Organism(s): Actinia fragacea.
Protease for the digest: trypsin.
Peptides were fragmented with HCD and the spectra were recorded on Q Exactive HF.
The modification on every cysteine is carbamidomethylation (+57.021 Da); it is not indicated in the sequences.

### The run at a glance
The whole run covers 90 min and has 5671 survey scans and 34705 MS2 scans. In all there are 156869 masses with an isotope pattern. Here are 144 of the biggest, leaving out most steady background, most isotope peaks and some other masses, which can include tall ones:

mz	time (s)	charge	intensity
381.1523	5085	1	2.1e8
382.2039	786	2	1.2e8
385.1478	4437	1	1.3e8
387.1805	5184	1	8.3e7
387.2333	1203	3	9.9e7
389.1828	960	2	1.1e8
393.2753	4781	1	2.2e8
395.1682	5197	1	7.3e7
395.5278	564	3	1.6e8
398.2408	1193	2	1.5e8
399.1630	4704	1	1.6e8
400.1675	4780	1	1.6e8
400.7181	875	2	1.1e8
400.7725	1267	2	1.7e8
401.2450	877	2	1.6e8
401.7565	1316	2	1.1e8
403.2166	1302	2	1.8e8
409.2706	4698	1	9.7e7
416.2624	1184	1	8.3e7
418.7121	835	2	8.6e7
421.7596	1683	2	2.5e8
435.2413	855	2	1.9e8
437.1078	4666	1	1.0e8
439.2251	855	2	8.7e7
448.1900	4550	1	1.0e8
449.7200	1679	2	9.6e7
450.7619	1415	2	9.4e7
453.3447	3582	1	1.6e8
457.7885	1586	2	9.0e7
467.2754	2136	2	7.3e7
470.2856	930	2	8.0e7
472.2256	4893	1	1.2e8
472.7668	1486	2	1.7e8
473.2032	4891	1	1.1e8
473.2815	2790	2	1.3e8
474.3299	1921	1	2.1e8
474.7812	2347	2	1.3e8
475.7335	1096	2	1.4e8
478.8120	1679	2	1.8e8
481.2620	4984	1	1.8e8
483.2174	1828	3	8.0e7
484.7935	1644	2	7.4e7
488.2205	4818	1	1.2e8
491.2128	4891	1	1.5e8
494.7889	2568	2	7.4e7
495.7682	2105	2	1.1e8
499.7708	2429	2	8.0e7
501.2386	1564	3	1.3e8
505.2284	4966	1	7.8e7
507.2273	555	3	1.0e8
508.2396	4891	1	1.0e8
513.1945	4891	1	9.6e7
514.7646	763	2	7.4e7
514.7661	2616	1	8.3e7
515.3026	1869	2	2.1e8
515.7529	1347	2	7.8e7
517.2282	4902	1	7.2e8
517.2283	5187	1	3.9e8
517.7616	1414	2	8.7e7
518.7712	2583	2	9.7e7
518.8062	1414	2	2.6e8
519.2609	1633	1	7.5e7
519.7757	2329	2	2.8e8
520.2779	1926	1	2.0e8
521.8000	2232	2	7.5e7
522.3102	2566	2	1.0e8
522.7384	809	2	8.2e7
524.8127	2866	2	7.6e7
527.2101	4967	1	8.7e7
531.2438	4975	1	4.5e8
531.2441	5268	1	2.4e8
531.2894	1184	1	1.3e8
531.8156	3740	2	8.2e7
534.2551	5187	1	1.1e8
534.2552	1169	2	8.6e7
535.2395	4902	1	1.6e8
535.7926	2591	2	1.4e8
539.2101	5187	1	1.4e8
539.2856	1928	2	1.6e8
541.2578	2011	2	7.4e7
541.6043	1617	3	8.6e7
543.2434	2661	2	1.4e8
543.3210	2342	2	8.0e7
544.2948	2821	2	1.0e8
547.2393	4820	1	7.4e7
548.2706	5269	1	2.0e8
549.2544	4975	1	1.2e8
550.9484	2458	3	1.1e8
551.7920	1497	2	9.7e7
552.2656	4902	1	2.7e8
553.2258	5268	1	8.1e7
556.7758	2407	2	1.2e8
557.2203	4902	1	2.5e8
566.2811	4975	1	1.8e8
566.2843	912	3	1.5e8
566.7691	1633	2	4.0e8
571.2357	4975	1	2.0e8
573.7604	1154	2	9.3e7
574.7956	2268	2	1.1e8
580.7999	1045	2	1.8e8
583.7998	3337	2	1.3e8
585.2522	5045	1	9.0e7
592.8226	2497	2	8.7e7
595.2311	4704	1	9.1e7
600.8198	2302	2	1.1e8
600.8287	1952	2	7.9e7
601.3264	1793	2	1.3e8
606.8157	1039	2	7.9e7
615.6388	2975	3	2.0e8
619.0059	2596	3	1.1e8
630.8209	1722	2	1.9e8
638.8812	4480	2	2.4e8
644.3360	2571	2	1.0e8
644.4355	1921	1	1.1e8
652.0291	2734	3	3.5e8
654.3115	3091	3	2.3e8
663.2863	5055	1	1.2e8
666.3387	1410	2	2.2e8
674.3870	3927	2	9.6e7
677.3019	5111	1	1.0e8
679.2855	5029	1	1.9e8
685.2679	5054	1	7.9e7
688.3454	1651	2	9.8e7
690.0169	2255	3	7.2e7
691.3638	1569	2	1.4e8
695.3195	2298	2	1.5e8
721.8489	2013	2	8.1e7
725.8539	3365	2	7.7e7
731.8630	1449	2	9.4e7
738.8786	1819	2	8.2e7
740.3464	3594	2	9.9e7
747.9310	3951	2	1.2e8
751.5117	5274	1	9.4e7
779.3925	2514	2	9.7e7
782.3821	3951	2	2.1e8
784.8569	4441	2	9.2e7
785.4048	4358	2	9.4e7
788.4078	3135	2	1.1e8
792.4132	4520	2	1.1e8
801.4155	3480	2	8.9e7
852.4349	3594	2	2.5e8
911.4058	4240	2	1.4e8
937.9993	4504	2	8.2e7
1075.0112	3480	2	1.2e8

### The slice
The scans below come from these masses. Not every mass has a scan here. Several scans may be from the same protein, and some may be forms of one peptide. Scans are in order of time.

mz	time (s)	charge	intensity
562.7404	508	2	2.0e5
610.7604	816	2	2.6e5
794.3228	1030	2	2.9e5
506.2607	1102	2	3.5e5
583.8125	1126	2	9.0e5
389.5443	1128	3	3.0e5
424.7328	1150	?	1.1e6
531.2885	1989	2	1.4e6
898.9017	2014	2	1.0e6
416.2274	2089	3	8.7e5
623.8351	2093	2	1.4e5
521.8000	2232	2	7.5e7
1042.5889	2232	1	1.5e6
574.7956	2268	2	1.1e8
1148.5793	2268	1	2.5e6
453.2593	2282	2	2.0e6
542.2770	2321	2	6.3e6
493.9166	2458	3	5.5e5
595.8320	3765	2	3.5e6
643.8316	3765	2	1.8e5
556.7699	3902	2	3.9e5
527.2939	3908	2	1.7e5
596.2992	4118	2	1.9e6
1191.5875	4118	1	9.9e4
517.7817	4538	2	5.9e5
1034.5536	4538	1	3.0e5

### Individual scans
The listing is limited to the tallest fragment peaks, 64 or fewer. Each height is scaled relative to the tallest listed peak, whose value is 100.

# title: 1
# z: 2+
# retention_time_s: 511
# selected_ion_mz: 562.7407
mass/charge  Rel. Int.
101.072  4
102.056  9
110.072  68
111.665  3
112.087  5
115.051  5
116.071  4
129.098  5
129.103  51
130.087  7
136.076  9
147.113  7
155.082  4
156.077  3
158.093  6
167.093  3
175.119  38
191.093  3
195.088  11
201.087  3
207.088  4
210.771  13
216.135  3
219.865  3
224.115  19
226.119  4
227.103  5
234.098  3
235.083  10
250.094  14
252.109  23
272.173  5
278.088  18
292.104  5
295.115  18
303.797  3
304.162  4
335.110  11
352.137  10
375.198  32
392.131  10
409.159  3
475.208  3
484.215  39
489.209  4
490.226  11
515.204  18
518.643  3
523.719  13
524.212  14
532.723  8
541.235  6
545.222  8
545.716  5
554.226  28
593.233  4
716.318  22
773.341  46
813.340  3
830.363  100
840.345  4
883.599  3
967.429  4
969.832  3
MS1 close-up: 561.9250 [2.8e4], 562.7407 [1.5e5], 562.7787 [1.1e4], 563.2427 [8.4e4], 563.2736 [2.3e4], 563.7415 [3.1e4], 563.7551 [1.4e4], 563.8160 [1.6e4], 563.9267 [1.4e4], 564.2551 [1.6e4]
Annotated peaks: 175.119 = y1 +R | 304.162 = y2 +E | 375.198 = y3 +A | 490.226 = y4 +D | 716.318 = y6 +PE | 773.341 = y7 +G | 830.363 = y8 +G | 967.429 = y9 +H | 484.215 = y9^2 | 295.115 = b2 +(+43.01)-NH | 352.137 = b3 +G | 409.159 = b4 +G | 158.093 = y1-NH3 | 813.340 = y8-NH3 | 475.208 = y9-H2O^2 | 278.088 = b2-NH3 | 335.110 = b3-NH3 | 392.131 = b4-NH3 | 554.226 = precursor-NH3^2 | 115.051 = internal GG | 155.082 = internal GP | 167.093 = internal HG-CO | 195.088 = internal HG | 201.087 = internal AE | 227.103 = internal PE | 252.109 = internal HGG | 102.056 = immonium E | 110.072 = immonium H | 112.087 = immonium R-NH3
Candidate peptides:
1. (+43.01)-NHGGPEDAER | 80%

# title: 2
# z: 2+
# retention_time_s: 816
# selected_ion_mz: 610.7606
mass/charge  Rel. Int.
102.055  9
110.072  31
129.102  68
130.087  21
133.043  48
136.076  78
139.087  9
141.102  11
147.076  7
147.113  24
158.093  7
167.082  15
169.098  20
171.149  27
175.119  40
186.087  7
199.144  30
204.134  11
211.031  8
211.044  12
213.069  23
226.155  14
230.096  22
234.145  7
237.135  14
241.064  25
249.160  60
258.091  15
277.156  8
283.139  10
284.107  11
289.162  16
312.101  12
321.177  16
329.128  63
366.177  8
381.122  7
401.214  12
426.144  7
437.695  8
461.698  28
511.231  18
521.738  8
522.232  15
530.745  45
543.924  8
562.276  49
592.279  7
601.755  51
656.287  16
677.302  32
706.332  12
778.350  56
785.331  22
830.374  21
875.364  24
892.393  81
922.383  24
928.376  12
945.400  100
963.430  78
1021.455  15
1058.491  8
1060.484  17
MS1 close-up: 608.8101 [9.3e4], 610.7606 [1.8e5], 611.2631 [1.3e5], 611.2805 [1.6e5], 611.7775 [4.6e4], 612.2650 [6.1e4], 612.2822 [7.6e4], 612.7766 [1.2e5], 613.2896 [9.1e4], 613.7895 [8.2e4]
Annotated peaks: 175.119 = y1 +R | 289.162 = y2 +N | 562.276 = y4 +CI | 677.302 = y5 +D | 778.350 = y6 +T | 892.393 = y7 +N | 963.430 = y8 +A | 1060.484 = y9 +P | 530.745 = y9^2 | 258.091 = b2 +CP | 329.128 = b3 +A | 158.093 = y1-NH3 | 875.364 = y7-NH3 | 437.695 = y7-H2O^2 | 521.738 = y9-H2O^2 | 522.232 = y9-NH3^2 | 426.144 = b4-NH3 | 133.043 = a1 | 230.096 = a2 | 601.755 = precursor-H2O^2 | 141.102 = internal PA-CO | 169.098 = internal PA | 186.087 = internal AN | 283.139 = internal PAN
Candidate peptides:
1. CPANTDCINR | 99%

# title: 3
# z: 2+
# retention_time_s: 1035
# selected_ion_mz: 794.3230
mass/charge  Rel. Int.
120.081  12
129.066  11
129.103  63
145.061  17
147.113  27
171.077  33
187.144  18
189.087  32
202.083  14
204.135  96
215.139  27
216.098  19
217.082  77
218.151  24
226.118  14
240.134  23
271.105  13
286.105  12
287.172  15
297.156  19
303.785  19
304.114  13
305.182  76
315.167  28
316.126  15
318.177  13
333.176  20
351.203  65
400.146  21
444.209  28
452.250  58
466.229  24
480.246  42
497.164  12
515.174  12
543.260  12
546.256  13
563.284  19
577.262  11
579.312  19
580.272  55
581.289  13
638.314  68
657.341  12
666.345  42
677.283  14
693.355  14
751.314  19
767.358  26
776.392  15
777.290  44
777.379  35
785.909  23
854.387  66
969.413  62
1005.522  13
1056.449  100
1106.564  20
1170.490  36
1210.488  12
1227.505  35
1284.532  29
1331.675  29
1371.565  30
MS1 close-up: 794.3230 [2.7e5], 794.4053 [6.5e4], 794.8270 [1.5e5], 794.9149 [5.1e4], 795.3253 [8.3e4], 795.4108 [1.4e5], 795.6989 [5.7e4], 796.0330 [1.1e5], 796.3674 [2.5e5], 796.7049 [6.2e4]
Annotated peaks: no ion series assigned
Candidate peptides: no confident match

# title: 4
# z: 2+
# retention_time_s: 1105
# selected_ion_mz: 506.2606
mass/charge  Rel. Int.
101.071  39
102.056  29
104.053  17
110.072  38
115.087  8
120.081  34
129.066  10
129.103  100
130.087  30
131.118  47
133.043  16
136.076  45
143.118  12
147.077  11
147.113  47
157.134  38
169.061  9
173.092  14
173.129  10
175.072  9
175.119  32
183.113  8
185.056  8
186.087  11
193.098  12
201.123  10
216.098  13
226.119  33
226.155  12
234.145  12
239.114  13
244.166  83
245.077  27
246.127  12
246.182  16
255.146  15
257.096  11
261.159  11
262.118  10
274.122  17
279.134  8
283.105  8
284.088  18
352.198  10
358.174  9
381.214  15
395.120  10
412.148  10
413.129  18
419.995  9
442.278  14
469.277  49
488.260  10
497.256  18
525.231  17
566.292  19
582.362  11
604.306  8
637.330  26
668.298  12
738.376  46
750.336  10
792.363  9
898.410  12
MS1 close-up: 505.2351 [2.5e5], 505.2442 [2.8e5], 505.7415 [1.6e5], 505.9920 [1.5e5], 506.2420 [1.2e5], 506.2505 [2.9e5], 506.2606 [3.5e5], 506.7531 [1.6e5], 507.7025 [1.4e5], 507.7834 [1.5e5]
Annotated peaks: 147.113 = y1 +K | 244.166 = y2 +P | 469.277 = y4 +PQ | 582.362 = y5 +L | 186.087 = b2 +QG | 129.103 = y1-H2O | 130.087 = y1-NH3 | 226.155 = y2-H2O | 169.061 = b2-NH3 | 283.105 = b3-H2O | 284.088 = b3-NH3 | 412.148 = b4-H2O | 413.129 = b4-NH3 | 525.231 = b5-H2O | 750.336 = b7-H2O | 101.071 = a1 | 497.256 = precursor-H2O^2 | 102.056 = immonium E
Candidate peptides:
1. QGDELPQPK | 99%

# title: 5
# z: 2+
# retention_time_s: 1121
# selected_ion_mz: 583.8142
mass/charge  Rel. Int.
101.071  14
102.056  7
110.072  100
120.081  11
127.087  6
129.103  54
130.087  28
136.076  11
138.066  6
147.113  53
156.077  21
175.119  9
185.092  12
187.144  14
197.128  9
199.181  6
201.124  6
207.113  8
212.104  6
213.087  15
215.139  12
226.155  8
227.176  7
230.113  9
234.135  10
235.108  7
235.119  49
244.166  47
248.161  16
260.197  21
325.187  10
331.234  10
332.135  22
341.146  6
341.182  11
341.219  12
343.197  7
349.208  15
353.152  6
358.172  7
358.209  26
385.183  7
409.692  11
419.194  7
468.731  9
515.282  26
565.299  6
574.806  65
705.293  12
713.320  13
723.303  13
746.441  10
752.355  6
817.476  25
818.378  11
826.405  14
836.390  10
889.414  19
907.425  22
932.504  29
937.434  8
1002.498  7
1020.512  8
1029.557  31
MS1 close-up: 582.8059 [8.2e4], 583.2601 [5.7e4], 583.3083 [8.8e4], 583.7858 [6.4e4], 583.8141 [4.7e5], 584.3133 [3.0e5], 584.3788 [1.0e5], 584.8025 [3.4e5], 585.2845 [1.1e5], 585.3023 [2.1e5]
Annotated peaks: 147.113 = y1 +K | 260.197 = y2 +L | 331.234 = y3 +A | 746.441 = y8 | 817.476 = y9 +A | 932.504 = y10 +D | 1029.557 = y11 +P | 515.282 = y11^2 | 235.119 = b2 +HP | 723.303 = b8 | 836.390 = b9 +L | 907.425 = b10 +A | 1020.512 = b11 +L | 129.103 = y1-H2O | 130.087 = y1-NH3 | 332.135 = b3-H2O | 705.293 = b8-H2O | 353.152 = b8-H2O^2 | 818.378 = b9-H2O | 409.692 = b9-H2O^2 | 889.414 = b10-H2O | 1002.498 = b11-H2O | 574.806 = precursor-H2O^2 | 185.092 = internal PD-CO | 187.144 = internal TL-CO | 197.128 = internal TL-H2O | 213.087 = internal PD | 215.139 = internal TL | 341.146 = internal PDAG | 343.197 = internal GTLA | 110.072 = immonium H
Candidate peptides:
1. HPDAGSGTLALK | 99%

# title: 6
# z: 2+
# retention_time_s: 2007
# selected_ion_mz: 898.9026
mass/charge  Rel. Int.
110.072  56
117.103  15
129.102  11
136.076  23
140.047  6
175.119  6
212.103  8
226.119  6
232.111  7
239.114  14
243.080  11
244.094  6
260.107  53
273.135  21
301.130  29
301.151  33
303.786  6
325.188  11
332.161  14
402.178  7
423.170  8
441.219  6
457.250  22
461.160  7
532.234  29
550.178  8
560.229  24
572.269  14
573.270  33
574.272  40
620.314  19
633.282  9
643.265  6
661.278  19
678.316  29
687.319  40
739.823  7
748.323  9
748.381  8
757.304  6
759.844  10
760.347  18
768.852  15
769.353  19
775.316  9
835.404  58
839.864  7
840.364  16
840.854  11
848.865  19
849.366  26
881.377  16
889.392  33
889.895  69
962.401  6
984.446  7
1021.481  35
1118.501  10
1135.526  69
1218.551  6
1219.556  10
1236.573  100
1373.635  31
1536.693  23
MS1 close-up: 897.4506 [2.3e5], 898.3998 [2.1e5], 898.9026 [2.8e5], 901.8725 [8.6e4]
Annotated peaks: no ion series assigned
Candidate peptides: unassigned

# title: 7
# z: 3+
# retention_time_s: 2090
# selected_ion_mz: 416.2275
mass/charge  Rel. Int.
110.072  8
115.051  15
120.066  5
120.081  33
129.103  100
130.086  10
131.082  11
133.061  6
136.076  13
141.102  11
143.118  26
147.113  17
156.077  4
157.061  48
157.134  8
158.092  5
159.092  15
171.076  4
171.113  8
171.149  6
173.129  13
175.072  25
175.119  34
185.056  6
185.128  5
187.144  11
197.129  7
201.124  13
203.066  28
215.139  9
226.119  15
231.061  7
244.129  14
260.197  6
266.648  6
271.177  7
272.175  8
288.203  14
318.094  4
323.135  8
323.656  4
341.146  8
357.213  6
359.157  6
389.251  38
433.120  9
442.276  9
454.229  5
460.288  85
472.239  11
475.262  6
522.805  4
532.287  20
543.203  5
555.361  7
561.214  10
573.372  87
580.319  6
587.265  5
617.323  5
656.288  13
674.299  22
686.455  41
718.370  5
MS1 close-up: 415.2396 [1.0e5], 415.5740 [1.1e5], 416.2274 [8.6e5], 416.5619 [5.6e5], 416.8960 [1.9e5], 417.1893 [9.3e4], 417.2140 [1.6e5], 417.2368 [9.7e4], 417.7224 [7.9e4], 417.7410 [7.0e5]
Annotated peaks: 175.119 = y1 +R | 288.203 = y2 +I | 389.251 = y3 +T | 460.288 = y4 +A | 573.372 = y5 +L | 686.455 = y6 +I | 522.805 = y9^2 +DDK | 580.319 = y10^2 +D | 203.066 = b2 +SD | 318.094 = b3 +D | 433.120 = b4 +D | 561.214 = b5 +K | 674.299 = b6 +I | 158.092 = y1-NH3 | 271.177 = y2-NH3 | 442.276 = y4-H2O | 555.361 = y5-H2O | 185.056 = b2-H2O | 543.203 = b5-H2O | 656.288 = b6-H2O | 175.072 = a2 | 157.134 = internal LA-CO | 185.128 = internal LA | 187.144 = internal TI-CO | 197.129 = internal TI-H2O | 215.139 = internal TI | 231.061 = internal DD | 244.129 = internal DK | 357.213 = internal DKI | 359.157 = internal DDK | 472.239 = internal DDKI
Candidate peptides:
1. SDDDKILATIR | 99%

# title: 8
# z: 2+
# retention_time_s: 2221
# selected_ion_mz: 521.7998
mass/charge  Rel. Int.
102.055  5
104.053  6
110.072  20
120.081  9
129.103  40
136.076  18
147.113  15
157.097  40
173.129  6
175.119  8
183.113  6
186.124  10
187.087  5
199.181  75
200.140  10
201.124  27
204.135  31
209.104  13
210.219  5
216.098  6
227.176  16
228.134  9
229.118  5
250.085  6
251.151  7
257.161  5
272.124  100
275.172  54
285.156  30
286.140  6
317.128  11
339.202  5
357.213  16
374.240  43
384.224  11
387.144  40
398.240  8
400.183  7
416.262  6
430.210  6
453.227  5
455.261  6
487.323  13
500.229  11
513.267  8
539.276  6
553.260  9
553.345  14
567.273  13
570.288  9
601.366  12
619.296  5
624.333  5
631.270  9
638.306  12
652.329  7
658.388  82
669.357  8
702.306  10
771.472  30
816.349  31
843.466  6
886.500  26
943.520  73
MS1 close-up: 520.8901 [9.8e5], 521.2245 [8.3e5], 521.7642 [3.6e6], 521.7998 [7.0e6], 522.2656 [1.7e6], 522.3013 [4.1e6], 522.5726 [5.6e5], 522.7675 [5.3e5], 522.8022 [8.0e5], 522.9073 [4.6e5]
Annotated peaks: 147.113 = y1 +K | 204.135 = y2 +G | 275.172 = y3 +A | 374.240 = y4 +V | 487.323 = y5 +I | 601.366 = y6 +N | 658.388 = y7 +G | 771.472 = y8 +L | 886.500 = y9 +D | 943.520 = y10 +G | 157.097 = b2 +VG | 272.124 = b3 +D | 669.357 = b7 | 186.124 = y2-H2O | 257.161 = y3-H2O | 357.213 = y4-NH3 | 652.329 = b7-NH3 | 129.103 = a2 | 200.140 = internal NI-CO | 201.124 = internal DL-CO | 228.134 = internal NI | 229.118 = internal DL | 285.156 = internal LGN | 286.140 = internal GDL | 384.224 = internal GNIV | 398.240 = internal LGNI | 400.183 = internal DLGN
Candidate peptides:
1. VGDLGNIVAGK | 99%

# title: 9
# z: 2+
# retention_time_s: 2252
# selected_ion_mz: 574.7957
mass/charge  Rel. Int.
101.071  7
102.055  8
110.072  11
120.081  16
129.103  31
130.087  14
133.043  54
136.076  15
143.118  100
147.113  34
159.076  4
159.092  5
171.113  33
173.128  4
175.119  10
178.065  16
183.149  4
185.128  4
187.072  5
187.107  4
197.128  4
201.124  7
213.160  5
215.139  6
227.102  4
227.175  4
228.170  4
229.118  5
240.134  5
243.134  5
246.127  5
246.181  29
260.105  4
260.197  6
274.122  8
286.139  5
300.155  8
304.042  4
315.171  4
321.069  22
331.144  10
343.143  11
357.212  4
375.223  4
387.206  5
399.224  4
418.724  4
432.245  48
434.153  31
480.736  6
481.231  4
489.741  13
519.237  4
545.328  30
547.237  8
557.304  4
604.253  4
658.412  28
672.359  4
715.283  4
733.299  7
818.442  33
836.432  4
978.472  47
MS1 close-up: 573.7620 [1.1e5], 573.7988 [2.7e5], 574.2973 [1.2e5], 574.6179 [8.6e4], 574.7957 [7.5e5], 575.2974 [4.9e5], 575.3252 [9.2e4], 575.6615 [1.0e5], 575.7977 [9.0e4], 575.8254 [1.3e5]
Annotated peaks: 147.113 = y1 +K | 246.181 = y2 +V | 375.223 = y3 +E | 432.245 = y4 +G | 545.328 = y5 +I | 658.412 = y6 +L | 818.442 = y7 +C | 978.472 = y8 +C | 489.741 = y8^2 | 171.113 = b2 +AV | 331.144 = b3 +C | 604.253 = b5 +CL | 129.103 = y1-H2O | 130.087 = y1-NH3 | 228.170 = y2-H2O | 357.212 = y3-H2O | 480.736 = y8-H2O^2 | 481.231 = y8-NH3^2 | 143.118 = a2 | 159.076 = internal GE-CO | 187.072 = internal GE | 201.124 = internal EV-CO | 227.175 = internal LI | 229.118 = internal EV | 246.127 = internal CL-CO | 260.105 = internal VC | 274.122 = internal CL | 286.139 = internal GEV | 300.155 = internal IGE | 321.069 = internal CC | 387.206 = internal CLI | 399.224 = internal IGEV | 434.153 = internal CCL | 547.237 = internal CCLI | 102.055 = immonium E | 133.043 = immonium C(cam)
Candidate peptides:
1. AVCCLIGEVK | 99%

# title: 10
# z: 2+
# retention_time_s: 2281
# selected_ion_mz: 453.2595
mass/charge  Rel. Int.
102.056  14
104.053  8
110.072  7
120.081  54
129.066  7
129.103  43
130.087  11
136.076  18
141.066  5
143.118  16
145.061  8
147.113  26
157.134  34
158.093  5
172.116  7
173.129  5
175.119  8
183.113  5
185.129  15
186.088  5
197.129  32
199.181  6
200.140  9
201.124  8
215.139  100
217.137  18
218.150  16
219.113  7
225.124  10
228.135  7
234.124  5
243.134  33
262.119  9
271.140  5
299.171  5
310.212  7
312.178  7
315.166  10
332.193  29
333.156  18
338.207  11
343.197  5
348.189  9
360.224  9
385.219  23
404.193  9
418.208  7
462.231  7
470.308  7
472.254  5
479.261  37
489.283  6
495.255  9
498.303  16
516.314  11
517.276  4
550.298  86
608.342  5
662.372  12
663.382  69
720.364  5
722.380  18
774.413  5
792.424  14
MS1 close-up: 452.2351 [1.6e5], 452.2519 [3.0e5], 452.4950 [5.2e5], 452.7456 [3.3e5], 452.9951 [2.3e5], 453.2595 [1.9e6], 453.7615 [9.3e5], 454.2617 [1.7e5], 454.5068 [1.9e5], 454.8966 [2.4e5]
Annotated peaks: 147.113 = y1 +K | 218.150 = y2 +A | 332.193 = y3 +N | 479.261 = y4 +F | 550.298 = y5 +A | 663.382 = y6 +I | 243.134 = b2 +EL | 129.103 = y1-H2O | 130.087 = y1-NH3 | 200.140 = y2-H2O | 201.124 = y2-NH3 | 315.166 = y3-NH3 | 462.231 = y4-NH3 | 225.124 = b2-H2O | 338.207 = b3-H2O | 102.056 = a1 | 215.139 = a2 | 157.134 = internal IA-CO | 158.093 = internal NA-CO | 185.129 = internal IA | 186.088 = internal NA | 219.113 = internal AF | 234.124 = internal FN-CO | 262.119 = internal FN | 333.156 = internal AFN | 404.193 = internal AFNA | 120.081 = immonium F
Candidate peptides:
1. ELIAFNAK | 99%

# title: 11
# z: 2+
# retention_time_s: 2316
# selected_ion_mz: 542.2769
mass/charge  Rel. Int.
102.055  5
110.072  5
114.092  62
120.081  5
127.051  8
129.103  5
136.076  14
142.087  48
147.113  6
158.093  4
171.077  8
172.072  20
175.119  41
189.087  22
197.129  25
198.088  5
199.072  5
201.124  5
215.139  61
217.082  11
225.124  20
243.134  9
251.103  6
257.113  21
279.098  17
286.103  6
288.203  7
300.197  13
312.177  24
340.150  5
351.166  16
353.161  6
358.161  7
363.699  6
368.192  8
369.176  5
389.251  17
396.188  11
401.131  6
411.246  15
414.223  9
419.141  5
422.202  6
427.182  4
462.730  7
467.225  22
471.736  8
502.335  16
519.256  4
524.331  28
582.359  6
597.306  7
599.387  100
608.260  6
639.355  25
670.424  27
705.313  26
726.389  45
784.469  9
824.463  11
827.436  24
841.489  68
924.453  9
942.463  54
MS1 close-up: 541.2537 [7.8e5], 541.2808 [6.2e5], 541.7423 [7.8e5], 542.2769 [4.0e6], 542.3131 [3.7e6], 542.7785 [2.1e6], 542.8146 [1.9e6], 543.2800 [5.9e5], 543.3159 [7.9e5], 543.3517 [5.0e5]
Annotated peaks: 175.119 = y1 +R | 312.177 = y2 +H | 411.246 = y3 +V | 524.331 = y4 +L | 639.355 = y5 +D | 726.389 = y6 +S | 363.699 = y6^2 | 827.436 = y7 +T | 414.223 = y7^2 | 942.463 = y8 +D | 471.736 = y8^2 | 142.087 = b1 +(+42.01)-V | 257.113 = b2 +D | 358.161 = b3 +T | 158.093 = y1-NH3 | 924.453 = y8-H2O | 462.730 = y8-H2O^2 | 340.150 = b3-H2O | 427.182 = b4-H2O | 114.092 = a1 | 171.077 = internal TS-H2O | 189.087 = internal TS | 199.072 = internal DT-H2O | 217.082 = internal DT | 419.141 = internal DTSD | 110.072 = immonium H
Candidate peptides:
1. (+42.01)-VDTSDLVHR | 99%
Probably co-isolated: ELGNAPLTIR, charge 2, m/z 542.31; its peaks: 243.134 = b2 | 288.203 = y2 | 389.251 = y3 | 502.335 = y4 | 599.387 = y5 | 670.424 = y6 | 784.469 = y7 | 841.489 = y8

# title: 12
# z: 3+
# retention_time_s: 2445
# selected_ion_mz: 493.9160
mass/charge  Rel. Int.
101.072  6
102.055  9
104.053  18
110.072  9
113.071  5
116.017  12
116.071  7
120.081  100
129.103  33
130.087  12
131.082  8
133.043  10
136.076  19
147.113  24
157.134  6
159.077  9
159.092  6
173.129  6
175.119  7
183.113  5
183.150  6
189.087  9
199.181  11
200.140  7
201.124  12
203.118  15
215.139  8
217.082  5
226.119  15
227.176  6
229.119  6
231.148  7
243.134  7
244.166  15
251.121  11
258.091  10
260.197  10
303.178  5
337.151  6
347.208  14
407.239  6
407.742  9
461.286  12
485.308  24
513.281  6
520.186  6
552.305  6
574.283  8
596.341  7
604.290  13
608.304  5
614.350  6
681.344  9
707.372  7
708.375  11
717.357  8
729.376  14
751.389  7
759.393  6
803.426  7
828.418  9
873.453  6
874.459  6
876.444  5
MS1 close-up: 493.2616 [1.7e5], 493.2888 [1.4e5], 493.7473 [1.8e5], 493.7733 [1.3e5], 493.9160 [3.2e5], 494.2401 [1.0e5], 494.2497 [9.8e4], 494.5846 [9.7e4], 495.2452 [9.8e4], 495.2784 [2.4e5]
Annotated peaks: 147.113 = y1 +K | 260.197 = y2 +L | 485.308 = y4 +PQ | 614.350 = y5 +E | 729.376 = y6 +D | 876.444 = y7 +F | 200.140 = b2 +KA | 347.208 = b3 +F | 604.290 = b5 +PC | 129.103 = y1-H2O | 130.087 = y1-NH3 | 596.341 = y5-H2O | 183.113 = b2-NH3 | 520.186 = internal PCFD | 101.072 = immonium Q | 102.055 = immonium E | 120.081 = immonium F | 133.043 = immonium C(cam)
Candidate peptides:
1. KAFPCFDEPQLK | 99%

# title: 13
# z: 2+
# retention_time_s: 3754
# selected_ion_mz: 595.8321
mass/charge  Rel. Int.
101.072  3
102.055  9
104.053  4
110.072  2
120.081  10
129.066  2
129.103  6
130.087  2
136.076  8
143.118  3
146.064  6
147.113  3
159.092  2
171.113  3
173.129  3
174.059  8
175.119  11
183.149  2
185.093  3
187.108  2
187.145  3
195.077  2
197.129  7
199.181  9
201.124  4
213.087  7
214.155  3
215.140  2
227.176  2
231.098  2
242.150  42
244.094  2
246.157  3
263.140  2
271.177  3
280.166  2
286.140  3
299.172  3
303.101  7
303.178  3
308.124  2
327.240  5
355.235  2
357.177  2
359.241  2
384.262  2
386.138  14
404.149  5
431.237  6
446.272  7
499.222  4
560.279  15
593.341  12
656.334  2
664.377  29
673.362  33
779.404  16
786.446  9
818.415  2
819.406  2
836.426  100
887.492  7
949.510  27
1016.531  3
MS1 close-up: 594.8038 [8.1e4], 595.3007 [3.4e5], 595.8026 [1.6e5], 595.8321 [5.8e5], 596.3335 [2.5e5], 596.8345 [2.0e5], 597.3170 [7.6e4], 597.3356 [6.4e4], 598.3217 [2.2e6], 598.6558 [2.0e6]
Annotated peaks: 175.119 = y1 +R | 246.157 = y2 +A | 359.241 = y3 +L | 446.272 = y4 +S | 593.341 = y5 +F | 664.377 = y6 +A | 779.404 = y7 +D | 836.426 = y8 +G | 949.510 = y9 +I | 129.066 = b2 +AG | 242.150 = b3 +L | 355.235 = b4 +I | 818.415 = y8-H2O | 819.406 = y8-NH3 | 101.072 = a2 | 214.155 = a3 | 327.240 = a4 | 143.118 = internal GL-CO | 171.113 = internal GL | 173.129 = internal SL-CO | 199.181 = internal LI-CO | 201.124 = internal SL | 227.176 = internal LI | 244.094 = internal GDA | 286.140 = internal IGD | 357.177 = internal IGDA | 120.081 = immonium F
Candidate peptides:
1. AGLIGDAFSLAR | 99%

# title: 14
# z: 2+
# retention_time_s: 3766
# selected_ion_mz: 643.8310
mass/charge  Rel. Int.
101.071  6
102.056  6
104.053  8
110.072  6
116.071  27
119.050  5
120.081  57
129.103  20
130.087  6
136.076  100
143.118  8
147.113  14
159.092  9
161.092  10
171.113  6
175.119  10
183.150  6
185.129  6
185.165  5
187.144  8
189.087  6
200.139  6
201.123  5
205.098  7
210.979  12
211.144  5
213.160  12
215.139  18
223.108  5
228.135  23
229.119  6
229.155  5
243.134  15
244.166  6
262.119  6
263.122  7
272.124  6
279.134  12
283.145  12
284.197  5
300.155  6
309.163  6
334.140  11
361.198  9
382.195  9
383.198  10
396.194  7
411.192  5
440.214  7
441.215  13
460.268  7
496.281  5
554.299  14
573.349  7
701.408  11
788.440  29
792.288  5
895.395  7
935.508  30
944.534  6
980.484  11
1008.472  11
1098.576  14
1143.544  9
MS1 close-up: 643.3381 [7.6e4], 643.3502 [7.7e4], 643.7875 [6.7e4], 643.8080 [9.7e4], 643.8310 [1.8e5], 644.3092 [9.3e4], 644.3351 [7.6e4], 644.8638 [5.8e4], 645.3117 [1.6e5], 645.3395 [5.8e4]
Annotated peaks: 175.119 = y1 +R | 361.198 = y2 +W | 460.268 = y3 +V | 573.349 = y4 +L | 701.408 = y5 +Q | 788.440 = y6 +S | 935.508 = y7 +F | 1098.576 = y8 +Y | 189.087 = b2 +TS | 334.140 = b3-H2O | 161.092 = a2 | 185.165 = internal LV-CO | 213.160 = internal LV | 101.071 = immonium Q | 120.081 = immonium F | 136.076 = immonium Y | 159.092 = immonium W
Candidate peptides:
1. TSYFSQLVWR | 99%

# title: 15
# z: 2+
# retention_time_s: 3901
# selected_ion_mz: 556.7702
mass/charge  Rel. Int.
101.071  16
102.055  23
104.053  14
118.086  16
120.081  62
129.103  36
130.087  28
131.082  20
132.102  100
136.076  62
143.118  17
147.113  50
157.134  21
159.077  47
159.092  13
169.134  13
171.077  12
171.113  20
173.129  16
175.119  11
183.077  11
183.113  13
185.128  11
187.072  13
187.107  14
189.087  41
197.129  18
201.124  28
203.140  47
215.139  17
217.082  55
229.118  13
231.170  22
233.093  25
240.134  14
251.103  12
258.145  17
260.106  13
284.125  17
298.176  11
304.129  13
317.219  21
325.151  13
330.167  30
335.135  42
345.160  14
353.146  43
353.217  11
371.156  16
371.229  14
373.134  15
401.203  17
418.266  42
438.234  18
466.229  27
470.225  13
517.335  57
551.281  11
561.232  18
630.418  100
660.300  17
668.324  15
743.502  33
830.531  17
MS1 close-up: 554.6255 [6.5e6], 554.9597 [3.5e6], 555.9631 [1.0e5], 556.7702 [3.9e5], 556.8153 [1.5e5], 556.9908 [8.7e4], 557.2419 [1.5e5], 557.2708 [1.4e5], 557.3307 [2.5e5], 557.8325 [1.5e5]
Annotated peaks: no ion series assigned
Candidate peptides: no reliable match

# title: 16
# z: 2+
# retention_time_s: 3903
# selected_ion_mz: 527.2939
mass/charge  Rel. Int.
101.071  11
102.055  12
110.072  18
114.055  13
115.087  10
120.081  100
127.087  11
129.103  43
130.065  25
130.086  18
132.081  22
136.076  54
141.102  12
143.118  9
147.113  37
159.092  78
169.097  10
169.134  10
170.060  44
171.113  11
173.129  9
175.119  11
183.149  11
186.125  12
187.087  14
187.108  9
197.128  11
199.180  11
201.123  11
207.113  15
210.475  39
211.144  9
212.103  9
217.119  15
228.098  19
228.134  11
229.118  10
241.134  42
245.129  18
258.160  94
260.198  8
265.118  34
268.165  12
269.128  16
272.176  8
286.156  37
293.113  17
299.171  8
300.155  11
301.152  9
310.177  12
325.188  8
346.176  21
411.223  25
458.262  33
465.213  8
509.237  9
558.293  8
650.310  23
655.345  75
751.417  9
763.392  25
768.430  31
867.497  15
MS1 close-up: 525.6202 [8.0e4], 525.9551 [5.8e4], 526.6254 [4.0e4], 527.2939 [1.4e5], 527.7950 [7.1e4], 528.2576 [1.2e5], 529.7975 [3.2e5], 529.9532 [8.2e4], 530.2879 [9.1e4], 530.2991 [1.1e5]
Annotated peaks: 147.113 = y1 +K | 310.177 = y2 +Y | 411.223 = y3 +T | 558.293 = y4 +F | 655.345 = y5 +P | 768.430 = y6 +I | 867.497 = y7 +V | 286.156 = b2 +WV | 129.103 = y1-H2O | 130.086 = y1-NH3 | 258.160 = a2 | 183.149 = internal IP-CO | 211.144 = internal IP | 245.129 = internal PF | 265.118 = internal TY | 346.176 = internal PFT | 509.237 = internal PFTY | 120.081 = immonium F | 136.076 = immonium Y | 159.092 = immonium W
Candidate peptides:
1. WVIPFTYK | 99%

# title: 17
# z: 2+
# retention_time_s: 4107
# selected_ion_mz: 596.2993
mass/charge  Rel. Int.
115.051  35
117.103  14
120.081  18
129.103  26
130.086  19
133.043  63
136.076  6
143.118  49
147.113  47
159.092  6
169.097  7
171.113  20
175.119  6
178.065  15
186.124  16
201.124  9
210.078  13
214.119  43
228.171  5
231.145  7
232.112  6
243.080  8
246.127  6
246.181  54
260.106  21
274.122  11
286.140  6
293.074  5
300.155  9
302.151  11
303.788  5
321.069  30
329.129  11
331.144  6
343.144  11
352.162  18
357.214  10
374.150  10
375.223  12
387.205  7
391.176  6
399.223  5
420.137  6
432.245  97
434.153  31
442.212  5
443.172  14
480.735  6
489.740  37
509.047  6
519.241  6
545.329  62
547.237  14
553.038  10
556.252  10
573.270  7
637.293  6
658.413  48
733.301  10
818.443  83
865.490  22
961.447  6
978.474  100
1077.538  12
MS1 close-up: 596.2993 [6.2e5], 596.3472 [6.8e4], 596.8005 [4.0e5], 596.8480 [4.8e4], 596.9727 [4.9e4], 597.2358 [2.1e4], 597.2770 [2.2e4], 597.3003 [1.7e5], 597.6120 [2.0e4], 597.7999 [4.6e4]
Relative to scan 9, this peptide measures about 43.01 Da heavier. Recurring here: scan 9's y2, y3, y4, y5, y6, y7, y8 and y8^2. Shifted by that mass: scan 9's b2 to 214.119, b3 to 374.150.
Annotated peaks: 147.113 = y1 +K | 246.181 = y2 +V | 375.223 = y3 +E | 432.245 = y4 +G | 545.329 = y5 +I | 658.413 = y6 +L | 818.443 = y7 +C | 978.474 = y8 +C | 489.740 = y8^2 | 1077.538 = y9 +V | 115.051 = b1 +(+43.01)-A | 214.119 = b2 +V | 374.150 = b3 +C | 129.103 = y1-H2O | 130.086 = y1-NH3 | 228.171 = y2-H2O | 357.214 = y3-H2O | 961.447 = y8-NH3 | 480.735 = y8-H2O^2 | 186.124 = a2 | 143.118 = internal IG-CO | 171.113 = internal IG | 232.112 = internal VC-CO | 246.127 = internal CL-CO | 260.106 = internal VC | 274.122 = internal CL | 286.140 = internal GEV | 293.074 = internal CC-CO | 300.155 = internal IGE | 321.069 = internal CC | 387.205 = internal CLI | 399.223 = internal IGEV | 420.137 = internal VCC | 434.153 = internal CCL | 547.237 = internal CCLI | 133.043 = immonium C(cam)
Candidate peptides:
1. (+43.01)-AVCCLIGEVK | 85%

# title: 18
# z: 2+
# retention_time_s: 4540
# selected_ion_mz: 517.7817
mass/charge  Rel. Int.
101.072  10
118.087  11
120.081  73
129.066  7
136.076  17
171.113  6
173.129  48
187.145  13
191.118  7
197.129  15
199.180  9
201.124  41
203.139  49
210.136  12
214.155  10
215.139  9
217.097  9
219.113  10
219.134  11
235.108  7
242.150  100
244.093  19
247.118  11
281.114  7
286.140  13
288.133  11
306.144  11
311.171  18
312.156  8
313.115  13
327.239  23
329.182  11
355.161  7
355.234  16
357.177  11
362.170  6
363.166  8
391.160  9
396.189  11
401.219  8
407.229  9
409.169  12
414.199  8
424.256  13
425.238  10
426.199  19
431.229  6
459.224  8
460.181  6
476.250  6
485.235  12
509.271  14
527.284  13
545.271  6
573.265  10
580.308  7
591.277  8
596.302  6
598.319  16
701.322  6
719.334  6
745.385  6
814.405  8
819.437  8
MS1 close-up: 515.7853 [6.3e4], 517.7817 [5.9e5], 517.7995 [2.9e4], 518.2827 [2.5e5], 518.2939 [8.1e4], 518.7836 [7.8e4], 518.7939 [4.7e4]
Compared with scan 13, the neutral mass is about 156.10 Da lighter. Recurring here: scan 13's b2, b3 and b4. Shifted by that mass: that scan's y3 to 203.139 (y2 here).
Annotated peaks: 203.139 = y2 +LA | 129.066 = b2 +AG | 242.150 = b3 +L | 355.234 = b4 +I | 527.284 = b6 +GD | 598.319 = b7 +A | 745.385 = b8 +F | 580.308 = b7-H2O | 814.405 = b9-H2O | 101.072 = a2 | 214.155 = a3 | 327.239 = a4 | 509.271 = precursor-NH3^2 | 244.093 = internal GDA | 286.140 = internal IGD | 288.133 = internal AFS-H2O | 306.144 = internal AFS | 357.177 = internal IGDA | 391.160 = internal GDAF | 120.081 = immonium F
Candidate peptides:
1. AGLIGDAFSLA | 99%

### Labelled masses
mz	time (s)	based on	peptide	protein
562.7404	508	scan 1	(+43.01)-NHGGPEDAER (uncertain)	Superoxide dismutase [Cu-Zn] (A0A6P8IYQ1), if the peptide is right
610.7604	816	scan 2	CPANTDCINR	Nidogen-like (A0A6P8HN52)
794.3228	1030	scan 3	unknown	-
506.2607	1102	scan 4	QGDELPQPK	LOW QUALITY PROTEIN: atlastin-2-like (A0A6P8HQY9)
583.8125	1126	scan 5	HPDAGSGTLALK	Aminopeptidase (A0A6P8I2F1)
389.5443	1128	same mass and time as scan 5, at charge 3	HPDAGSGTLALK	Aminopeptidase (A0A6P8I2F1)
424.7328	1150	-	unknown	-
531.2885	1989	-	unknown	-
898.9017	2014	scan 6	unknown	-
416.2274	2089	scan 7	SDDDKILATIR	Uncharacterized protein LOC116297793 (A0A6P8IB26)
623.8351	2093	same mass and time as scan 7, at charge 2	SDDDKILATIR	Uncharacterized protein LOC116297793 (A0A6P8IB26)
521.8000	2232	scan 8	VGDLGNIVAGK	Superoxide dismutase [Cu-Zn] (A0A6P8IYQ1)
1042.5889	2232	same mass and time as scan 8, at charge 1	VGDLGNIVAGK	Superoxide dismutase [Cu-Zn] (A0A6P8IYQ1)
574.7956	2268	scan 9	AVCCLIGEVK	Superoxide dismutase [Cu-Zn] (A0A6P8IYQ1)
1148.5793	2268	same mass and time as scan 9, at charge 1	AVCCLIGEVK	Superoxide dismutase [Cu-Zn] (A0A6P8IYQ1)
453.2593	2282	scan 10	ELIAFNAK	Aminopeptidase (A0A6P8I2F1)
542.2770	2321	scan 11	(+42.01)-VDTSDLVHR	Uncharacterized protein LOC116296661 (A0A6P8I7A6)
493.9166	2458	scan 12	KAFPCFDEPQLK	Aminopeptidase (A0A6P8I2F1)
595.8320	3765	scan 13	AGLIGDAFSLAR	Aminopeptidase (A0A6P8I2F1)
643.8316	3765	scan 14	TSYFSQLVWR	Uncharacterized protein LOC116297793 (A0A6P8IB26)
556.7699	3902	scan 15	unknown	-
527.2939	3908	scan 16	WVIPFTYK	Aminopeptidase (A0A6P8I2F1)
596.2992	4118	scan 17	(+43.01)-AVCCLIGEVK	Superoxide dismutase [Cu-Zn] (A0A6P8IYQ1)
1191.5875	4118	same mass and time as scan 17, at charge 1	(+43.01)-AVCCLIGEVK	Superoxide dismutase [Cu-Zn] (A0A6P8IYQ1)
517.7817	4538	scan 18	AGLIGDAFSLA	Aminopeptidase (A0A6P8I2F1)
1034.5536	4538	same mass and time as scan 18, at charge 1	AGLIGDAFSLA	Aminopeptidase (A0A6P8I2F1)

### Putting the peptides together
- Scans 5, 10, 12, 13, 16 and 18: 6 peptides of Aminopeptidase (LOC116295370, A0A6P8I2F1, Actinia tenebrosa). These scans cover residues 236-247, 575-582, 643-654 and 859-878 of its 912 residues.
- Scans 7 and 14: 2 peptides of Uncharacterized protein LOC116297793 (LOC116297793, A0A6P8IB26, Actinia tenebrosa). These scans cover residues 150-159 and 395-405 of its 865 residues.
- Scans 8, 9 and 17: 2 peptides of Superoxide dismutase [Cu-Zn] (LOC116305326, A0A6P8IYQ1, Actinia tenebrosa). These scans cover residues 5-14 and 80-90 of its 153 residues. Scan 1 may belong here too.